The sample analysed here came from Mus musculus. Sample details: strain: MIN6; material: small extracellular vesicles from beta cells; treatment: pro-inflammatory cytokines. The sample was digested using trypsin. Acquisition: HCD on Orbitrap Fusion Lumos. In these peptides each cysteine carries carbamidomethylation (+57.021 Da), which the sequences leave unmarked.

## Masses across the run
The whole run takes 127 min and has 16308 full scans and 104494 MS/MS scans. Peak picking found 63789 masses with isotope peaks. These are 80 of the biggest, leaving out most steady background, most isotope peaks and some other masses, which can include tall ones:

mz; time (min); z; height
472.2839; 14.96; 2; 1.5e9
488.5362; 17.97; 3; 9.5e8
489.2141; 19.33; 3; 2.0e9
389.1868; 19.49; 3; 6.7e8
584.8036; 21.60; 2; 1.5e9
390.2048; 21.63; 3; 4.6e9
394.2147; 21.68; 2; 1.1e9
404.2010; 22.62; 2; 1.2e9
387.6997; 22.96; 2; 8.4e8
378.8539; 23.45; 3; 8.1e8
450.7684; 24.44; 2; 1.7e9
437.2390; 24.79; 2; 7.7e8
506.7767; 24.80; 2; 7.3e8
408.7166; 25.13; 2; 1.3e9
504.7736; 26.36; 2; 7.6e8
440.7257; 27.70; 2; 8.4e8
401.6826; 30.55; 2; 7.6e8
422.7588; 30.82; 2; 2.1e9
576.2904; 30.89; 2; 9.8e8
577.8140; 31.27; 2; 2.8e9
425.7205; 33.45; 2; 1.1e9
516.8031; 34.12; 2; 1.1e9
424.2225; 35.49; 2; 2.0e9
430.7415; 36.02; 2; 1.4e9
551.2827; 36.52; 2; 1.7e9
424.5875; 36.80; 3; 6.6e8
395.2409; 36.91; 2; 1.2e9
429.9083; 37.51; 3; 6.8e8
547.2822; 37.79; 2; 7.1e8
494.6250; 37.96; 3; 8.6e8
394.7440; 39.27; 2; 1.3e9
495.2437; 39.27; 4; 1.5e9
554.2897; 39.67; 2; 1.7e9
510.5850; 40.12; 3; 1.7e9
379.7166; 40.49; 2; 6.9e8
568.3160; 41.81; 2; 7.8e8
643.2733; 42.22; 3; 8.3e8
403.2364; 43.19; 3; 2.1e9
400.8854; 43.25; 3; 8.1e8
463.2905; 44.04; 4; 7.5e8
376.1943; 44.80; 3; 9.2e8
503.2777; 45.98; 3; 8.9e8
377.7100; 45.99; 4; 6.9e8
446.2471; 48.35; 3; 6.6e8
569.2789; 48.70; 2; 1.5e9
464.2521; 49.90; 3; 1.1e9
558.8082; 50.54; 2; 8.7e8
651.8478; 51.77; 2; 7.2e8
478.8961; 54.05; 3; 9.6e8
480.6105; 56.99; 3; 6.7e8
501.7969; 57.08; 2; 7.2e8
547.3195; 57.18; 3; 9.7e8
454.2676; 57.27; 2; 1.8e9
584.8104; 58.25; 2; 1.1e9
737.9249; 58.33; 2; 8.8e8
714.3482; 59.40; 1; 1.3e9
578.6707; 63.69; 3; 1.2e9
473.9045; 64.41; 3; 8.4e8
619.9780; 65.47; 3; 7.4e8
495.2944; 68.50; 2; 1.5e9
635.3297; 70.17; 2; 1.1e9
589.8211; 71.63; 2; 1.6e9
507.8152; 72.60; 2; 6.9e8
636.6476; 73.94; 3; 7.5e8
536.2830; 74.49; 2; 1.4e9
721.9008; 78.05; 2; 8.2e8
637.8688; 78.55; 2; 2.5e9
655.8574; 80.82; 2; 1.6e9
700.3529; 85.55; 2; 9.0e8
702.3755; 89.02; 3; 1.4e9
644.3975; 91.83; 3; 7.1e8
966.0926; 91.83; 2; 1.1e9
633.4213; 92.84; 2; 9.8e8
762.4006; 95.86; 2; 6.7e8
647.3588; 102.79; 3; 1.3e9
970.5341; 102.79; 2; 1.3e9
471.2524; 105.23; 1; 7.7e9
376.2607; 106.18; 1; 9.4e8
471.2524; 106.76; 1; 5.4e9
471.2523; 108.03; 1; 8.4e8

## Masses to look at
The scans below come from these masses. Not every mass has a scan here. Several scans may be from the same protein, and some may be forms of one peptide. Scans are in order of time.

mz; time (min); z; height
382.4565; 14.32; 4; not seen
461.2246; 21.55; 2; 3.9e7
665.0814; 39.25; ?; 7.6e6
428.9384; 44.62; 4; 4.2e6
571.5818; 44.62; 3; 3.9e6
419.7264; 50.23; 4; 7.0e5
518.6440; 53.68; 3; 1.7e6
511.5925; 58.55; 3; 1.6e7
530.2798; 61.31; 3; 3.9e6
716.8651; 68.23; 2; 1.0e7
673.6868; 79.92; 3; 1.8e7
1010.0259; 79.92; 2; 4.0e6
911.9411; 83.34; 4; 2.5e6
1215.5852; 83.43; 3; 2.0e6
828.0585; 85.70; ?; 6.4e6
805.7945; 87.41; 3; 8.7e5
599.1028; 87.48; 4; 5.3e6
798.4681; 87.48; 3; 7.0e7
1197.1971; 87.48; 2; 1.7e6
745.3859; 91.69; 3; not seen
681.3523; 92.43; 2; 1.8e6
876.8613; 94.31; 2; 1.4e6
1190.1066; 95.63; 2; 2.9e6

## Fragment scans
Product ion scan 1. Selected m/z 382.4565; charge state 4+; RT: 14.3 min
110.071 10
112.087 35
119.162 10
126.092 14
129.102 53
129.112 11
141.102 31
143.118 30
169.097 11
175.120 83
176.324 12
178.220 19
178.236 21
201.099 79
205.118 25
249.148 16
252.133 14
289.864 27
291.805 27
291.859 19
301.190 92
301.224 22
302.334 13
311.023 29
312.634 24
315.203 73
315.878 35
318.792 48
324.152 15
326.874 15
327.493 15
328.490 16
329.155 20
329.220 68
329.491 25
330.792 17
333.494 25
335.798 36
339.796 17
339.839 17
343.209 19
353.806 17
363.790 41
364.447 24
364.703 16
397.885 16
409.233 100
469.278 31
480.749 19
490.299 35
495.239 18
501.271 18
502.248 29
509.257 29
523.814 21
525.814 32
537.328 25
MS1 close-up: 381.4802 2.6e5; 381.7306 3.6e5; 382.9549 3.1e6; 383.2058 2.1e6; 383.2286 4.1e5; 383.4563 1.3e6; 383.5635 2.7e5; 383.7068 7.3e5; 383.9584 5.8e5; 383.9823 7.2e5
Fragment assignments: none
Putative peptide: no confident match

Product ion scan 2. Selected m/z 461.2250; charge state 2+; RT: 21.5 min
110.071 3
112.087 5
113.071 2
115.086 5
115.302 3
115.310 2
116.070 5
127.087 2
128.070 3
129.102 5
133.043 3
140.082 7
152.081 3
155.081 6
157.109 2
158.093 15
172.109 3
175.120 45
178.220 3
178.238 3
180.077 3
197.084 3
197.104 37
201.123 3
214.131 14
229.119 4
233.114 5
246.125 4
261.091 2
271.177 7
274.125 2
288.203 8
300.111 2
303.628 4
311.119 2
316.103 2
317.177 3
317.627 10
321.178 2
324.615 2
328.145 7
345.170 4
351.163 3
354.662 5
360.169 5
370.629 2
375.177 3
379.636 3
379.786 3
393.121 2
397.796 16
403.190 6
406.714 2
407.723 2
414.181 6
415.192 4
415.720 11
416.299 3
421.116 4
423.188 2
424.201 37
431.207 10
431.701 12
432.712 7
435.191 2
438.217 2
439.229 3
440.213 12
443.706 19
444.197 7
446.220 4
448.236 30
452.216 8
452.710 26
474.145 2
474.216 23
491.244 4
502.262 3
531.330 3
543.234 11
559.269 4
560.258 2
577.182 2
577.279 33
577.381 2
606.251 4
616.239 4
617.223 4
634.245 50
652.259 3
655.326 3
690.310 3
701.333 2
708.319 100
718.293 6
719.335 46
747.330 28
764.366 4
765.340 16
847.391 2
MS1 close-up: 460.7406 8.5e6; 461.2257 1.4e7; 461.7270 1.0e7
Fragment assignments:
175.120,y1 +R
288.203,y2 +I
448.236,y3 +C
577.279,y4 +E
708.319,y5 +M
354.662,y5^2
432.712,y6^2 +R
214.131,b2 +GR
345.170,b3 +M
474.216,b4 +E
634.245,b5 +C
317.627,b5^2
747.330,b6 +I
157.109,y1-18
158.093,y1-17
271.177,y2-17
431.207,y3-17
559.269,y4-18
690.310,y5-18
847.391,y6-17
424.201,y6-17^2
197.104,b2-17
328.145,b3-17
616.239,b5-18
617.223,b5-17
317.177,a3
446.220,a4
606.251,a5
719.335,a6
452.216,prec-18^2
452.710,prec-17^2
246.125,internal CI-28
261.091,internal ME
274.125,internal CI
112.087,imm. R-17
133.043,imm. C(cam)
Putative peptide: GRMECIR
Assignment confidence: high

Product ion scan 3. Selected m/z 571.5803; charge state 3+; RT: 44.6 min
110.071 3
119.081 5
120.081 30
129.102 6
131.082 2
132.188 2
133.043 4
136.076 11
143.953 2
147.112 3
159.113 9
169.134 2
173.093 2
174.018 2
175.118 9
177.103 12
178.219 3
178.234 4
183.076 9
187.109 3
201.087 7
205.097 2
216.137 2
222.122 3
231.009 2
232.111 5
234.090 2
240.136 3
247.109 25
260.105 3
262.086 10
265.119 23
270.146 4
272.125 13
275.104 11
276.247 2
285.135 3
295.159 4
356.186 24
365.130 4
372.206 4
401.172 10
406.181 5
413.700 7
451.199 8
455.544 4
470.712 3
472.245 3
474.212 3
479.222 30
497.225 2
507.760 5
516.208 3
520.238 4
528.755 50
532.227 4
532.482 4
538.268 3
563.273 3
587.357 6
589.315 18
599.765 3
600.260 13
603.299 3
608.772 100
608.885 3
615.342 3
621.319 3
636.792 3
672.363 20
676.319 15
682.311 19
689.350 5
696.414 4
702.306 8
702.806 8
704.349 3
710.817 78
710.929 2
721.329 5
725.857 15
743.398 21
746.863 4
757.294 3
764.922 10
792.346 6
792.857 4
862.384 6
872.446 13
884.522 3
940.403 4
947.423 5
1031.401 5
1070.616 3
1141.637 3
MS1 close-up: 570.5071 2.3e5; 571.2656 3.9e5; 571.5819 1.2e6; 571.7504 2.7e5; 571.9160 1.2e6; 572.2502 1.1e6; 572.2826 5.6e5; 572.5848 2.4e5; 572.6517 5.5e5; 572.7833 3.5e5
Fragment assignments:
175.118,y1 +R
356.186,y5^2
413.700,y6^2 +D
479.222,y7^2 +M
528.755,y8^2 +V
608.772,y9^2 +C
682.311,y10^2 +F
710.817,y11^2 +G
474.212,y11^3
792.346,y12^2 +Y
222.122,y3-17^2
940.403,y7-17
470.712,y7-17^2
520.238,y8-17^2
599.765,y9-18^2
600.260,y9-17^2
702.306,y11-17^2
275.104,b2-18
265.119,a2
177.103,internal GF-28
205.097,internal GF
232.111,internal CV-28
260.105,internal CV
365.130,internal GFC
110.071,imm. H
120.081,imm. F
133.043,imm. C(cam)
136.076,imm. Y
702.806,y11-17^2 isotope
Putative peptide: EYGFCVMDNHRER
Assignment confidence: high
Source protein: DNA topoisomerase 1 (Top1, Q04750)

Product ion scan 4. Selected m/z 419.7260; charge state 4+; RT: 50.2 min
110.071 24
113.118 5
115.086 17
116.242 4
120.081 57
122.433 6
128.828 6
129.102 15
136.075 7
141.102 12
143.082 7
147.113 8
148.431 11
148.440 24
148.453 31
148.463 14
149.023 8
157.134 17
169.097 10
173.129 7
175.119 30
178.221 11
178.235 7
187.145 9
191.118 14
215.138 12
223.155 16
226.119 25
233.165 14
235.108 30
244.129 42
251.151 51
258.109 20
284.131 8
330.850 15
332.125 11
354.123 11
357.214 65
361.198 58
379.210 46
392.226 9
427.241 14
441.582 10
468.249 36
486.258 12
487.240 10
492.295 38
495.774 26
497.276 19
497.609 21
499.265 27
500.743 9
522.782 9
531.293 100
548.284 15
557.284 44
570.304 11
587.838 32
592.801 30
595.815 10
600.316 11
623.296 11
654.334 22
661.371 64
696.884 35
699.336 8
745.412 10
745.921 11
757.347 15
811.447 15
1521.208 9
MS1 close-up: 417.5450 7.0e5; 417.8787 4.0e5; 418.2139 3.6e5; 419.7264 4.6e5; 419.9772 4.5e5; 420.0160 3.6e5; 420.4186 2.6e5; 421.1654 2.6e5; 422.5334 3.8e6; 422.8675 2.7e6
Fragment assignments: none
Putative peptide: unidentified

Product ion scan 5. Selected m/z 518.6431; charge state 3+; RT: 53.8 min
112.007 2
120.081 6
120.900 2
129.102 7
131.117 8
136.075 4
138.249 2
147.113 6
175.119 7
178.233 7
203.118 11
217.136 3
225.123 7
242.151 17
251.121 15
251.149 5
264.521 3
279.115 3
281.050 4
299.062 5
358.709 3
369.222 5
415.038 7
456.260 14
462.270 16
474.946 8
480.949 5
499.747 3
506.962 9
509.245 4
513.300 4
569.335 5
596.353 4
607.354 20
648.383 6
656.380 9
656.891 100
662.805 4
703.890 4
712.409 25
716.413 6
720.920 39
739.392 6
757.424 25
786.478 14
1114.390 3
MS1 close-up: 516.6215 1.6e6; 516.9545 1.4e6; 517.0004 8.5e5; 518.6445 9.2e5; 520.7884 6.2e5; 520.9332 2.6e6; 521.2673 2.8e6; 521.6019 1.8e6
Fragment assignments:
175.119,y1 +R
716.413,y6
358.709,y6^2
607.354,y10^2
656.891,y11^2 +V
720.920,y12^2 +Q
480.949,y12^3
242.151,b2 +LQ
648.383,y11-17^2
712.409,y12-17^2
225.123,b2-17
Putative peptide: LQVLRLDGNEIKR
Assignment confidence: fairly high

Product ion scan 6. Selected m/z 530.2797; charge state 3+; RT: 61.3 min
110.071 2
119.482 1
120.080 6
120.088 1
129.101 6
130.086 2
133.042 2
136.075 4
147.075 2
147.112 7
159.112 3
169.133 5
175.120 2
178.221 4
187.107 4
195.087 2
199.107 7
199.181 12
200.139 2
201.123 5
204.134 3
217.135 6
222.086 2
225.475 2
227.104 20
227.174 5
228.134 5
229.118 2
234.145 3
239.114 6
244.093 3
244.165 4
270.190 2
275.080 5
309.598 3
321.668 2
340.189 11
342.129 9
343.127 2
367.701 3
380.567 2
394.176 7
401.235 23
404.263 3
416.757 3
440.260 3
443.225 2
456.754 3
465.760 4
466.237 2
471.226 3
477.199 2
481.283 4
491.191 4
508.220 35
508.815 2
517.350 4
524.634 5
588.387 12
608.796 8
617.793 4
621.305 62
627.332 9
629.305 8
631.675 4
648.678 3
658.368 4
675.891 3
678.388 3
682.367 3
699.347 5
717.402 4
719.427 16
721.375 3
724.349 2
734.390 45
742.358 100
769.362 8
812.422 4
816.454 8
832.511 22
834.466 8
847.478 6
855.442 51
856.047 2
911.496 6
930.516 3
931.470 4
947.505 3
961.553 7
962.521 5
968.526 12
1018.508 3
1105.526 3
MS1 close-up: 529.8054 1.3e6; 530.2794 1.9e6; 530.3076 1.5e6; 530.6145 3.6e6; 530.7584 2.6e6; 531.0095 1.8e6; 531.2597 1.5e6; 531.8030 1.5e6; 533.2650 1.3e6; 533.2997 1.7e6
Fragment assignments:
147.112,y1 +K
234.145,y2 +S
394.176,y3 +C
508.220,y4 +N
621.305,y5 +I
734.390,y6 +I
367.701,y6^2
847.478,y7 +I
270.190,b2 +RI
401.235,b3 +M
201.123,b3^2
627.332,b5 +PE
742.358,b6 +D
855.442,b7 +I
968.526,b8 +I
129.101,y1-18
130.086,y1-17
491.191,y4-17
724.349,b6-18
199.107,internal PE-28
199.181,internal II-28
200.139,internal IN-28
227.104,internal PE
227.174,internal II
228.134,internal IN
229.118,internal DI
275.080,internal NC
342.129,internal PED
471.226,internal IMPE
133.042,imm. C(cam)
Putative peptide: RIMPEDIIINCSK
Assignment confidence: high
Source protein: DNA topoisomerase 1 (Top1, Q04750)
Probably mixed in: HTFSGVASVESSSGEAFHVGK, charge 4, m/z 530.76; its peaks: y2 204.134, b2 239.114, y4 440.260, b6 629.305, y6 658.368, y9 931.470, y11 1105.526

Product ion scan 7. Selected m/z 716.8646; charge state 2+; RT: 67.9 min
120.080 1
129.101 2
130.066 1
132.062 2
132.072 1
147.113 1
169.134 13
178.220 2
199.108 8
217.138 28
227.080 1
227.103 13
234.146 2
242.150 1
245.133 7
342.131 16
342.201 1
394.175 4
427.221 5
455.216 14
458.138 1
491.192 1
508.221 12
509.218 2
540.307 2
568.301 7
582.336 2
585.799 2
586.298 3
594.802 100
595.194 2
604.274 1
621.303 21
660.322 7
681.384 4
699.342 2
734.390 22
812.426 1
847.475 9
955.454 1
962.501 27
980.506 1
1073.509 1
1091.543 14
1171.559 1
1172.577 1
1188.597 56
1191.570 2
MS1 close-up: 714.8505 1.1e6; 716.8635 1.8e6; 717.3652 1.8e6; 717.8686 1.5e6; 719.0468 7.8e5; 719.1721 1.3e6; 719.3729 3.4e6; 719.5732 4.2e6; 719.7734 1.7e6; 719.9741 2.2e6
Relative to scan 6, this peptide measures about 156.10 Da lighter. The peaks in common include that scan's y1, y2, y3, y4, y5, y6 and y7. Shifted by that mass: scan 6's b3 to 245.133 (b2 here), b7 to 699.342 (b6 here), b8 to 812.426 (b7 here).
Fragment assignments:
147.113,y1 +K
234.146,y2 +S
394.175,y3 +C
508.221,y4 +N
621.303,y5 +I
734.390,y6 +I
847.475,y7 +I
962.501,y8 +D
1091.543,y9 +E
1188.597,y10 +P
594.802,y10^2
660.322,y11^2 +M
245.133,b2 +IM
699.342,b6
812.426,b7 +I
129.101,y1-18
491.192,y4-17
604.274,y5-17
585.799,y10-18^2
217.138,a2
199.108,internal PE-28
227.103,internal PE
342.131,internal PED
342.201,internal DII
455.216,internal PEDI
568.301,internal PEDII
681.384,internal PEDIII
586.298,y10-18^2 isotope
Putative peptide: IMPEDIIINCSK
Assignment confidence: high
Source protein: DNA topoisomerase 1 (Top1, Q04750)

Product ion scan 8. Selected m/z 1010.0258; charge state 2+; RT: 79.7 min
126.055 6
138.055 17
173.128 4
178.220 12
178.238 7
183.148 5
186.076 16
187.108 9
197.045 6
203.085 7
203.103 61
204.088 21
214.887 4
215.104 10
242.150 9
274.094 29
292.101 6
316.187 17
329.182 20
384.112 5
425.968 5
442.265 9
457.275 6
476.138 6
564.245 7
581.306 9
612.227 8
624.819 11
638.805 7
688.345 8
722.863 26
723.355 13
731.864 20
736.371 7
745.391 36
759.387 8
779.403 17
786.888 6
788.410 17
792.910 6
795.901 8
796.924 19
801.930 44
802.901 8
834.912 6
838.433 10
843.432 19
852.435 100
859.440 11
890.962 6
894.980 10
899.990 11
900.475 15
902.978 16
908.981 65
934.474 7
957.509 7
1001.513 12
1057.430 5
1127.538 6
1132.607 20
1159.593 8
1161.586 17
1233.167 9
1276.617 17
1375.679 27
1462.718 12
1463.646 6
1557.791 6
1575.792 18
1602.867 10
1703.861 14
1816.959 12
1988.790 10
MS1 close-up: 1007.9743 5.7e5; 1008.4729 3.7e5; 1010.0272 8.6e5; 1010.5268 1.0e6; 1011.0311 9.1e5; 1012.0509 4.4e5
Fragment assignments:
203.103,y2 +PS
316.187,y3 +L
796.924,y14^2
902.978,y16^2 +PD
215.104,b2 +DV
564.245,b5 +PDH
934.474,b8 +KEL
1161.586,b10 +NL
581.306,b10^2
1276.617,b11 +D
638.805,b11^2
1375.679,b12 +V
688.345,b12^2
1462.718,b13 +S
731.864,b13^2
1575.792,b14 +I
788.410,b14^2
1703.861,b15 +Q
852.435,b15^2
1816.959,b16 +L
908.981,b16^2
957.509,b17^2 +P
722.863,b13-18^2
723.355,b13-17^2
1557.791,b14-18
779.403,b14-18^2
843.432,b15-18^2
900.475,b16-17^2
187.108,a2
1001.513,prec-17^2
242.150,internal IQ
329.182,internal SIQ
442.265,internal SIQL
Putative peptide: DVPDHKELNLDVSIQLPS
Assignment confidence: high

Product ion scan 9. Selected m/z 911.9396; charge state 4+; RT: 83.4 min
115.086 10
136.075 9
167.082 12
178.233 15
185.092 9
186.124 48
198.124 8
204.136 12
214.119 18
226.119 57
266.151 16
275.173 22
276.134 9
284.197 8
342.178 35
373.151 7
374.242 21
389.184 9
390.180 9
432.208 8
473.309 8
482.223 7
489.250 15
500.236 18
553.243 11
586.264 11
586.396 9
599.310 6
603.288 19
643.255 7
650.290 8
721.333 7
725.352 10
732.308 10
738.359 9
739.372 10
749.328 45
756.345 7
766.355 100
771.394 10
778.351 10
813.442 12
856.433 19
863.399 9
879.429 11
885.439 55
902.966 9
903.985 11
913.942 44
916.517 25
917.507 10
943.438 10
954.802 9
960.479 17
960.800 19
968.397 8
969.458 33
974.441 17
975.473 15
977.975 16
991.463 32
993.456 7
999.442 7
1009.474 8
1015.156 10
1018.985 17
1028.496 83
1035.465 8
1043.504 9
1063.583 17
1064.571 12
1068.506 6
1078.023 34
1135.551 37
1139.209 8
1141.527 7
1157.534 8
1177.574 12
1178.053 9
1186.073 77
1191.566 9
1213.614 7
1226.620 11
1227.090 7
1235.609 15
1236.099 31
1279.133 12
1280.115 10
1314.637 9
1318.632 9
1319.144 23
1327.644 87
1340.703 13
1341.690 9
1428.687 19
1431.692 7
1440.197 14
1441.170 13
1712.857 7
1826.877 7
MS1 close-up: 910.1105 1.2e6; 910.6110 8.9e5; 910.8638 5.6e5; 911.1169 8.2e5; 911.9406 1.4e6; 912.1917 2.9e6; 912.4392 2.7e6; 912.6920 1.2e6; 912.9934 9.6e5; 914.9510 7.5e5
Fragment assignments:
204.136,y2 +GK
275.173,y3 +A
374.242,y4 +V
473.309,y5 +V
586.396,y6 +I
916.517,y10
1063.583,y11 +F
1340.703,y13 +NY
739.372,y14^2 +H
1327.644,y25^2
885.439,y25^3
1440.197,y27^2 +PQ
960.479,y27^3
1177.574,y32^3
214.119,b2 +NV
342.178,b3 +Q
489.250,b4 +F
603.288,b5 +N
766.355,b6 +Y
863.399,b7 +P
991.463,b8 +Q
1318.632,y25-18^2
1319.144,y25-17^2
1431.692,y27-17^2
586.264,b5-17
749.328,b6-17
974.441,b8-17
186.124,a2
738.359,a6
198.124,internal PQ-28
226.119,internal PQ
276.134,internal QF
389.184,internal YPQ
390.180,internal QFN
553.243,internal QFNY
136.075,imm. Y
Putative peptide: NVQFNYPQASVTDVTQNNFHNYFGGSEIVVAGK
Assignment confidence: fairly high
Other candidates: NVQFNYPQPSVTDVTQNSFHNYFGGSEIVVAGK selected as M+1, very low
Source protein: Inter-alpha-trypsin inhibitor heavy chain H2 (Itih2, Q61703)

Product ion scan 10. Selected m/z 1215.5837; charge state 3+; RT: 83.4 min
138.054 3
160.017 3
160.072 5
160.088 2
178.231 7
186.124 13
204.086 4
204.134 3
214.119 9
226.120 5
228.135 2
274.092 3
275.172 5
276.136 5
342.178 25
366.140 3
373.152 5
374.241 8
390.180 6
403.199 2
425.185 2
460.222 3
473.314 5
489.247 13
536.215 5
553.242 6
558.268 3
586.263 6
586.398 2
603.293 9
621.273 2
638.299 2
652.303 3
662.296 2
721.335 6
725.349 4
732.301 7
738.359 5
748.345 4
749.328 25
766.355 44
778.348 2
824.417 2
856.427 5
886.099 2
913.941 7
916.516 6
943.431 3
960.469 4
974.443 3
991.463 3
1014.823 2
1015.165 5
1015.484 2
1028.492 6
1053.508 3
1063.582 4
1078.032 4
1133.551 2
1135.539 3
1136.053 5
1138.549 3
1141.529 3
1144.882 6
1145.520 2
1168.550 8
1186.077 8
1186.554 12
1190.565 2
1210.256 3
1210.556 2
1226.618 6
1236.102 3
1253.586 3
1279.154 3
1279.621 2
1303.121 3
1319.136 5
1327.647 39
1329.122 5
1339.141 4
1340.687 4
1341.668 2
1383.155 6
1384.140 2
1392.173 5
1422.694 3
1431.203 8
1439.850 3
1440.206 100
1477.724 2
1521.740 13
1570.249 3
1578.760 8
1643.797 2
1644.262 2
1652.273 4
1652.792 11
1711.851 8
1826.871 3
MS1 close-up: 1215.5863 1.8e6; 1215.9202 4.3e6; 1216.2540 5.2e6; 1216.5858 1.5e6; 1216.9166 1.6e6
The same neutral mass as scan 9, at another charge and at about the same time. Recurring here: scan 9's y4, y5, y6, y10, y11, y13, y25^2 and y27^2.
Fragment assignments:
204.134,y2 +GK
275.172,y3 +A
374.241,y4 +V
473.314,y5 +V
586.398,y6 +I
916.516,y10
1063.582,y11 +F
1340.687,y13 +NY
1327.647,y25^2
1440.206,y27^2 +PQ
1521.740,y28^2 +Y
1578.760,y29^2 +N
214.119,b2 +NV
342.178,b3 +Q
489.247,b4 +F
603.293,b5 +N
766.355,b6 +Y
991.463,b8 +PQ
1190.565,y22-17^2
1319.136,y25-17^2
1383.155,y26-17^2
1431.203,y27-18^2
1570.249,y29-17^2
586.263,b5-17
748.345,b6-18
749.328,b6-17
974.443,b8-17
186.124,a2
738.359,a6
226.120,internal PQ
228.135,internal VQ
276.136,internal QF
390.180,internal QFN
425.185,internal FNY
460.222,internal YPQA
553.242,internal QFNY
Putative peptide: NVQFNYPQASVTDVTQNNFHNYFGGSEIVVAGK
Assignment confidence: high
Source protein: Inter-alpha-trypsin inhibitor heavy chain H2 (Itih2, Q61703)

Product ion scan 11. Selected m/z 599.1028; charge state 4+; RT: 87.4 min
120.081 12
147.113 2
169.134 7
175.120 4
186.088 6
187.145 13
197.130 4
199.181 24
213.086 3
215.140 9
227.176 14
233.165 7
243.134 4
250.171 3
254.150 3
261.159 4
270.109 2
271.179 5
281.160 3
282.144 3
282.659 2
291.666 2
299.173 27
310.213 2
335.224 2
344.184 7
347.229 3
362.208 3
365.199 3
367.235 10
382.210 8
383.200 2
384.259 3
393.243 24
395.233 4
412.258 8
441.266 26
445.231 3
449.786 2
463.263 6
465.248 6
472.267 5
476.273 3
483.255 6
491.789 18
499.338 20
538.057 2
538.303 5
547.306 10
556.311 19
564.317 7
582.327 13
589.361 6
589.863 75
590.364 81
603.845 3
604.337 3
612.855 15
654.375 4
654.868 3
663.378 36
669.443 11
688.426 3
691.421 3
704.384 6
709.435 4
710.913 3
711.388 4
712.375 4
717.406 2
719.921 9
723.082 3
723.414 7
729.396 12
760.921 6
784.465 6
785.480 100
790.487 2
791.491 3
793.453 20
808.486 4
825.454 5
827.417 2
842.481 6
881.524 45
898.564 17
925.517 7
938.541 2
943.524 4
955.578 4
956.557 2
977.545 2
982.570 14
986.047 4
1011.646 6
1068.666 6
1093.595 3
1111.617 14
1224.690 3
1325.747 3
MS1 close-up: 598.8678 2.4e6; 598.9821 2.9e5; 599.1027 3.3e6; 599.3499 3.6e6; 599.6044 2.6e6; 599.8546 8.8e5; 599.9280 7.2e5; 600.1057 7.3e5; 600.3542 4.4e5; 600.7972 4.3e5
Fragment assignments:
175.120,y1 +R
499.338,y4 +PVK
250.171,y4^2
669.443,y6 +GI
335.224,y6^2
784.465,y7 +D
881.524,y8 +P
441.266,y8^2
982.570,y9 +T
491.789,y9^2
1111.617,y10 +E
556.311,y10^2
1224.690,y11 +I
612.855,y11^2
1325.747,y12 +T
663.378,y12^2
719.921,y13^2 +I
793.453,y14^2 +F
986.047,y18^2
723.082,y20^3 +PV
227.176,b2 +LL
709.435,b7
1093.595,y10-18
547.306,y10-18^2
603.845,y11-18^2
604.337,y11-17^2
654.375,y12-18^2
654.868,y12-17^2
710.913,y13-18^2
977.545,y18-17^2
590.364,b6-18
691.421,b7-18
790.487,b8-18
938.541,b9-17
199.181,a2
169.134,internal PV-28
186.088,internal GQ
187.145,internal IT-28
197.130,internal PV
213.086,internal PD
215.140,internal IT
233.165,internal FI-28
243.134,internal IE
254.150,internal PVG
261.159,internal FI
270.109,internal PDG
310.213,internal LPV
344.184,internal TIE
362.208,internal FIT
367.235,internal LPVG
382.210,internal PVGQ
445.231,internal TIET
483.255,internal PVGQT
582.327,internal PVGQTV
120.081,imm. F
723.414,y20^3 isotope
Putative peptide: LLPVGQTVFITIETPDGIPVKR
Assignment confidence: high

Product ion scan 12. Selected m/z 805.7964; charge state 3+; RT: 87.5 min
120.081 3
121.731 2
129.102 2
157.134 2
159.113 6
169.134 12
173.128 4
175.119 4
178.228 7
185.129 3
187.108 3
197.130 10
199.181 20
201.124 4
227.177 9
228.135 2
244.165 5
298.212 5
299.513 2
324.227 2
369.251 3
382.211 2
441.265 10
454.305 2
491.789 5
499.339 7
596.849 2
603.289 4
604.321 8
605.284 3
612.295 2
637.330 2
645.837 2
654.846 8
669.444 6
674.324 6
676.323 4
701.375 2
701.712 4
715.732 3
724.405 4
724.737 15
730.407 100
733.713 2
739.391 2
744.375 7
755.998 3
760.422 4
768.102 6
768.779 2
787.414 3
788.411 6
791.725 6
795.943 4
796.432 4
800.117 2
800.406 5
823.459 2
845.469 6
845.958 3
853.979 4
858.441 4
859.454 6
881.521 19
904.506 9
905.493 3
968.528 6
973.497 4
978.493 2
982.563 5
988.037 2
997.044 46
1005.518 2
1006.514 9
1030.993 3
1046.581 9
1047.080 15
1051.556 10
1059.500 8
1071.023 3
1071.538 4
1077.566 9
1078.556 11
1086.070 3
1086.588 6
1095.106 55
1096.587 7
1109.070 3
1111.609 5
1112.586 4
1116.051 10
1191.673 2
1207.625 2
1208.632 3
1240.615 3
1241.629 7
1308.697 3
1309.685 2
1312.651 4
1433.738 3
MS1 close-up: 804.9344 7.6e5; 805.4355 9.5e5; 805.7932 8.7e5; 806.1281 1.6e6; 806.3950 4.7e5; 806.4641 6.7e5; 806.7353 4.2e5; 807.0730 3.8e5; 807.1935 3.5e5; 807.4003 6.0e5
Fragment assignments: none
Putative peptide: no peptide assigned

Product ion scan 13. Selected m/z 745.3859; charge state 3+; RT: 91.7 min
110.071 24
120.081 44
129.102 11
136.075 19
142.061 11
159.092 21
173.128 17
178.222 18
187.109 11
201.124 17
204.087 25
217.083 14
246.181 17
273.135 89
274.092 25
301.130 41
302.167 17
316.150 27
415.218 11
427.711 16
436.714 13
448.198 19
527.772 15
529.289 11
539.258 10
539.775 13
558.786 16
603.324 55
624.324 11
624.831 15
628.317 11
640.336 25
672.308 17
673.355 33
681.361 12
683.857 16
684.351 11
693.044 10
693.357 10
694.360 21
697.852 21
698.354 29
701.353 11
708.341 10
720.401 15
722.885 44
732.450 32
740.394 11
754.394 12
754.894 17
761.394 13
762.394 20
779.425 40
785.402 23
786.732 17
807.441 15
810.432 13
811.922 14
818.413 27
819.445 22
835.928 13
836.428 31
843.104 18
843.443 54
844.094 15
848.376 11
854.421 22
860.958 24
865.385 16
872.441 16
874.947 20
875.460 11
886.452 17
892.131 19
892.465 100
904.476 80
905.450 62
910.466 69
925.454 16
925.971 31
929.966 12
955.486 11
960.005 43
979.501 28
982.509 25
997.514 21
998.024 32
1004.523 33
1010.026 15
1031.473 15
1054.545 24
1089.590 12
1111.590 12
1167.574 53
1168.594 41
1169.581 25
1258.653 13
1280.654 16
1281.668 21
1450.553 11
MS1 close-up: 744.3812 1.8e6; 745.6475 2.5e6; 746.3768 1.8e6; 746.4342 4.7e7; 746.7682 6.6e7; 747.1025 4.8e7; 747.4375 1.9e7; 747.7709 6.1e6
Fragment assignments:
720.401,y6
979.501,y8 +CV
558.786,y9^2 +H
810.432,y13^2
874.947,y14^2 +E
910.466,y15^2 +A
960.005,y16^2 +V
640.336,y16^3
673.355,y17^3 +V
217.083,b2 +TD
316.150,b3 +V
415.218,b4 +V
628.317,b11^2
708.341,b12^2 +C
925.454,b16^2
110.071,imm. H
120.081,imm. F
Putative peptide: TDVVAEKDLFHCVSFTLPR
Assignment confidence: high

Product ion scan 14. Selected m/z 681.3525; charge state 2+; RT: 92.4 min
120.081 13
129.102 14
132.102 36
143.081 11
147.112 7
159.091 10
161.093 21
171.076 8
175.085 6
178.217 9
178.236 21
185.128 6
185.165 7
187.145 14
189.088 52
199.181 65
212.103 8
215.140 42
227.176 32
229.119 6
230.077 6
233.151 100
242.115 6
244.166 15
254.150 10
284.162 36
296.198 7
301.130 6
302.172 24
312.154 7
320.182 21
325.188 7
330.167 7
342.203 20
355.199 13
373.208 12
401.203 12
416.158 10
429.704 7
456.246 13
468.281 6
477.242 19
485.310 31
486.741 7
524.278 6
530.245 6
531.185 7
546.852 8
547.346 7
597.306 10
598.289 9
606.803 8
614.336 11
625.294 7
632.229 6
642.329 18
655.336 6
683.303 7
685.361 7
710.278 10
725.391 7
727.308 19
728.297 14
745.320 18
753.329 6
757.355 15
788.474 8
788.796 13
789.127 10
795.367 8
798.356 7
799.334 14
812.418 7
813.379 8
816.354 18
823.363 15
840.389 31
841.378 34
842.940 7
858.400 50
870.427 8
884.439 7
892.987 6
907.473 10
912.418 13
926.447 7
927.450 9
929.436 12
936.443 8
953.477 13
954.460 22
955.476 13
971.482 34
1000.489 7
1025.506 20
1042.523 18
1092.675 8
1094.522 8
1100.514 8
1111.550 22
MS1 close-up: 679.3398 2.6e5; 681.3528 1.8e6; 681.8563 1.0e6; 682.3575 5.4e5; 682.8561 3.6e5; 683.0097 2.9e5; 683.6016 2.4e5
Fragment assignments:
132.102,y1 +L
233.151,y2 +T
320.182,y3 +S
227.176,b2 +LL
342.203,b3 +D
456.246,b4 +N
642.329,b5 +W
757.355,b6 +D
858.400,b7 +T
971.482,b8 +L
1042.523,b9 +A
215.140,y2-18
302.172,y3-18
373.208,y4-18
625.294,b5-17
840.389,b7-18
841.378,b7-17
953.477,b8-18
954.460,b8-17
1025.506,b9-17
1111.550,b10-18
199.181,a2
614.336,a5
161.093,internal ST-28
171.076,internal ST-18
185.128,internal LA
189.088,internal ST
229.119,internal LD
230.077,internal DN
301.130,internal NW
312.154,internal DTL-18
330.167,internal DTL
401.203,internal DTLA
416.158,internal DNW
531.185,internal DNWD
159.091,imm. W
Putative peptide: LLDNWDTLASTL
Assignment confidence: high

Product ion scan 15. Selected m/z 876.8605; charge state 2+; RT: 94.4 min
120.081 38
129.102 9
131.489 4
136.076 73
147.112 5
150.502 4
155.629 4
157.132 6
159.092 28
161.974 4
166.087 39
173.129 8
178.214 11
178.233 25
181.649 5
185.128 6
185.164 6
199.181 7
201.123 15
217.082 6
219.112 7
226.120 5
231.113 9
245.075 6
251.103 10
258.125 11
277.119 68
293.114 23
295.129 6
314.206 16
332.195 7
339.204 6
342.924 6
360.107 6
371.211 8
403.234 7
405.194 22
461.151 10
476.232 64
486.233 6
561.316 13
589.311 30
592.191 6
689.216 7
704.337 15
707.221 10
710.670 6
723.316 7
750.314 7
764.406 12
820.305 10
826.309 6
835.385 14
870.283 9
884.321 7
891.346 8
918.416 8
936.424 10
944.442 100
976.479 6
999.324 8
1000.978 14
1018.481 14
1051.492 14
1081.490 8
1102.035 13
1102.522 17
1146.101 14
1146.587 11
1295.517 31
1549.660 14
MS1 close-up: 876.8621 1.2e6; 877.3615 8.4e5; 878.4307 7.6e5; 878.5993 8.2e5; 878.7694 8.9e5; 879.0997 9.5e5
Fragment assignments:
166.087,y1 +F
295.129,y2 +E
219.112,b2 +FA
405.194,b3 +W
476.232,b4 +A
589.311,b5 +I
704.337,b6 +D
835.385,b7 +M
936.424,b8 +T
1295.517,b11 +DED
277.119,y2-18
918.416,b8-18
561.316,a5
157.132,internal AI-28
185.128,internal AI
217.082,internal TD
245.075,internal DE
258.125,internal AW
293.114,internal YE
461.151,internal TDED
486.233,internal WAID
120.081,imm. F
136.076,imm. Y
159.092,imm. W
Putative peptide: FAWAIDMTDEDYEF
Assignment confidence: high
Source protein: DNA topoisomerase 1 (Top1, Q04750)

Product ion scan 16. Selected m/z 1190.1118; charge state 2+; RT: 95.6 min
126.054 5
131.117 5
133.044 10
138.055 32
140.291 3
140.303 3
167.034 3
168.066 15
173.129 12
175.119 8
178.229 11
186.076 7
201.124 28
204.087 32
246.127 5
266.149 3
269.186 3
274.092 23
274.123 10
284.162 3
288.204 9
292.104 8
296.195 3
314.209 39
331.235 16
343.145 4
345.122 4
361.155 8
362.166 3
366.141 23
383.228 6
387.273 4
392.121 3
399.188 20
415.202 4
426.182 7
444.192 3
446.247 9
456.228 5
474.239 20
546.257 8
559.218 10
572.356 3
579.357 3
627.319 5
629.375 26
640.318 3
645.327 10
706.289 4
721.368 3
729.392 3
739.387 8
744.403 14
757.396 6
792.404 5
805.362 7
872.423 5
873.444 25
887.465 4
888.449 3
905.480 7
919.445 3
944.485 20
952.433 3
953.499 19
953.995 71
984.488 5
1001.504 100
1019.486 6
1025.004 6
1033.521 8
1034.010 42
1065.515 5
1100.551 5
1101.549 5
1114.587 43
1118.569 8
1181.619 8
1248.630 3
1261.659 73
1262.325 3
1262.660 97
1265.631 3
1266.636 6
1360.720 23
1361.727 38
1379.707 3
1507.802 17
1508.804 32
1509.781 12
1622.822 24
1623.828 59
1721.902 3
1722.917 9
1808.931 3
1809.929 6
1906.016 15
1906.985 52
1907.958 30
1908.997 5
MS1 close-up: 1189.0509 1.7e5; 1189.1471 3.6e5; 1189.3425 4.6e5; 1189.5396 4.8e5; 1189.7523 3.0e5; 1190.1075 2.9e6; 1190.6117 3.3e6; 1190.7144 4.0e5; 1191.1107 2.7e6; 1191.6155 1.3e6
Fragment assignments:
175.119,y1 +R
288.204,y2 +L
387.273,y3 +V
572.356,y5 +GQ
629.375,y6 +G
744.403,y7 +D
873.444,y8 +E
944.485,y9 +A
1001.504,y10 +G
1114.587,y11 +L
1261.659,y12 +F
1360.720,y13 +V
1507.802,y14 +F
1622.822,y15 +D
1721.902,y16 +V
1808.931,y17 +S
953.499,y18^2 +P
201.124,b2 +SL
314.209,b3 +L
474.239,b4 +C
757.396,b7 +PSV
872.423,b8 +D
1019.486,b9 +F
1118.569,b10 +V
1265.631,b11 +F
984.488,y10-17
1025.004,y19-17^2
296.195,b3-18
456.228,b4-18
640.318,b6-18
739.387,b7-18
1100.551,b10-18
173.129,a2
446.247,a4
246.127,internal LC-28
266.149,internal PSV-18
274.123,internal LC
284.162,internal PSV
345.122,internal CPS
399.188,internal PSVD
444.192,internal CPSV
546.257,internal PSVDF
645.327,internal PSVDFV
133.044,imm. C(cam)
1101.549,b10-18 isotope
1262.660,y12 isotope
1361.727,y13 isotope
1809.929,y17 isotope
Putative peptide: SLLCPSVDFVFLGAEDGGQVLR
Assignment confidence: high

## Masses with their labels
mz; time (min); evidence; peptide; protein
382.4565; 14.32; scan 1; no label; -
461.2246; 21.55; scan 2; GRMECIR; -
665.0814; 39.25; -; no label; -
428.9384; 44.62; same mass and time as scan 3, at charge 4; EYGFCVMDNHRER; Top1
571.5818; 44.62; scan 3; EYGFCVMDNHRER; Top1
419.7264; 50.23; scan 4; no label; -
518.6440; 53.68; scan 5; LQVLRLDGNEIKR; -
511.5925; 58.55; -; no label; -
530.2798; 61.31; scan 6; RIMPEDIIINCSK; Top1
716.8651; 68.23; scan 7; IMPEDIIINCSK; Top1
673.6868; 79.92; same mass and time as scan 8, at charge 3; DVPDHKELNLDVSIQLPS; -
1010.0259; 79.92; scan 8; DVPDHKELNLDVSIQLPS; -
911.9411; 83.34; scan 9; NVQFNYPQASVTDVTQNNFHNYFGGSEIVVAGK; Itih2
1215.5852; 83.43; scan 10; NVQFNYPQASVTDVTQNNFHNYFGGSEIVVAGK; Itih2
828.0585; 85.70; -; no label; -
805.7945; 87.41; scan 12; no label; -
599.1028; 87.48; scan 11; LLPVGQTVFITIETPDGIPVKR; -
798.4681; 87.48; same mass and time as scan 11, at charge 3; LLPVGQTVFITIETPDGIPVKR; -
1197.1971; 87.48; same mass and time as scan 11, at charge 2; LLPVGQTVFITIETPDGIPVKR; -
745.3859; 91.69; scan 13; TDVVAEKDLFHCVSFTLPR; -
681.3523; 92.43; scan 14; LLDNWDTLASTL; -
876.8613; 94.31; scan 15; FAWAIDMTDEDYEF; Top1
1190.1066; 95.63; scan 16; SLLCPSVDFVFLGAEDGGQVLR; -

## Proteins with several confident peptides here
- Scans 3, 6, 7 and 15: 4 peptides of DNA topoisomerase 1 (Top1, Q04750). These scans cover residues 339-351, 378-390 and 754-767 of its 767 residues.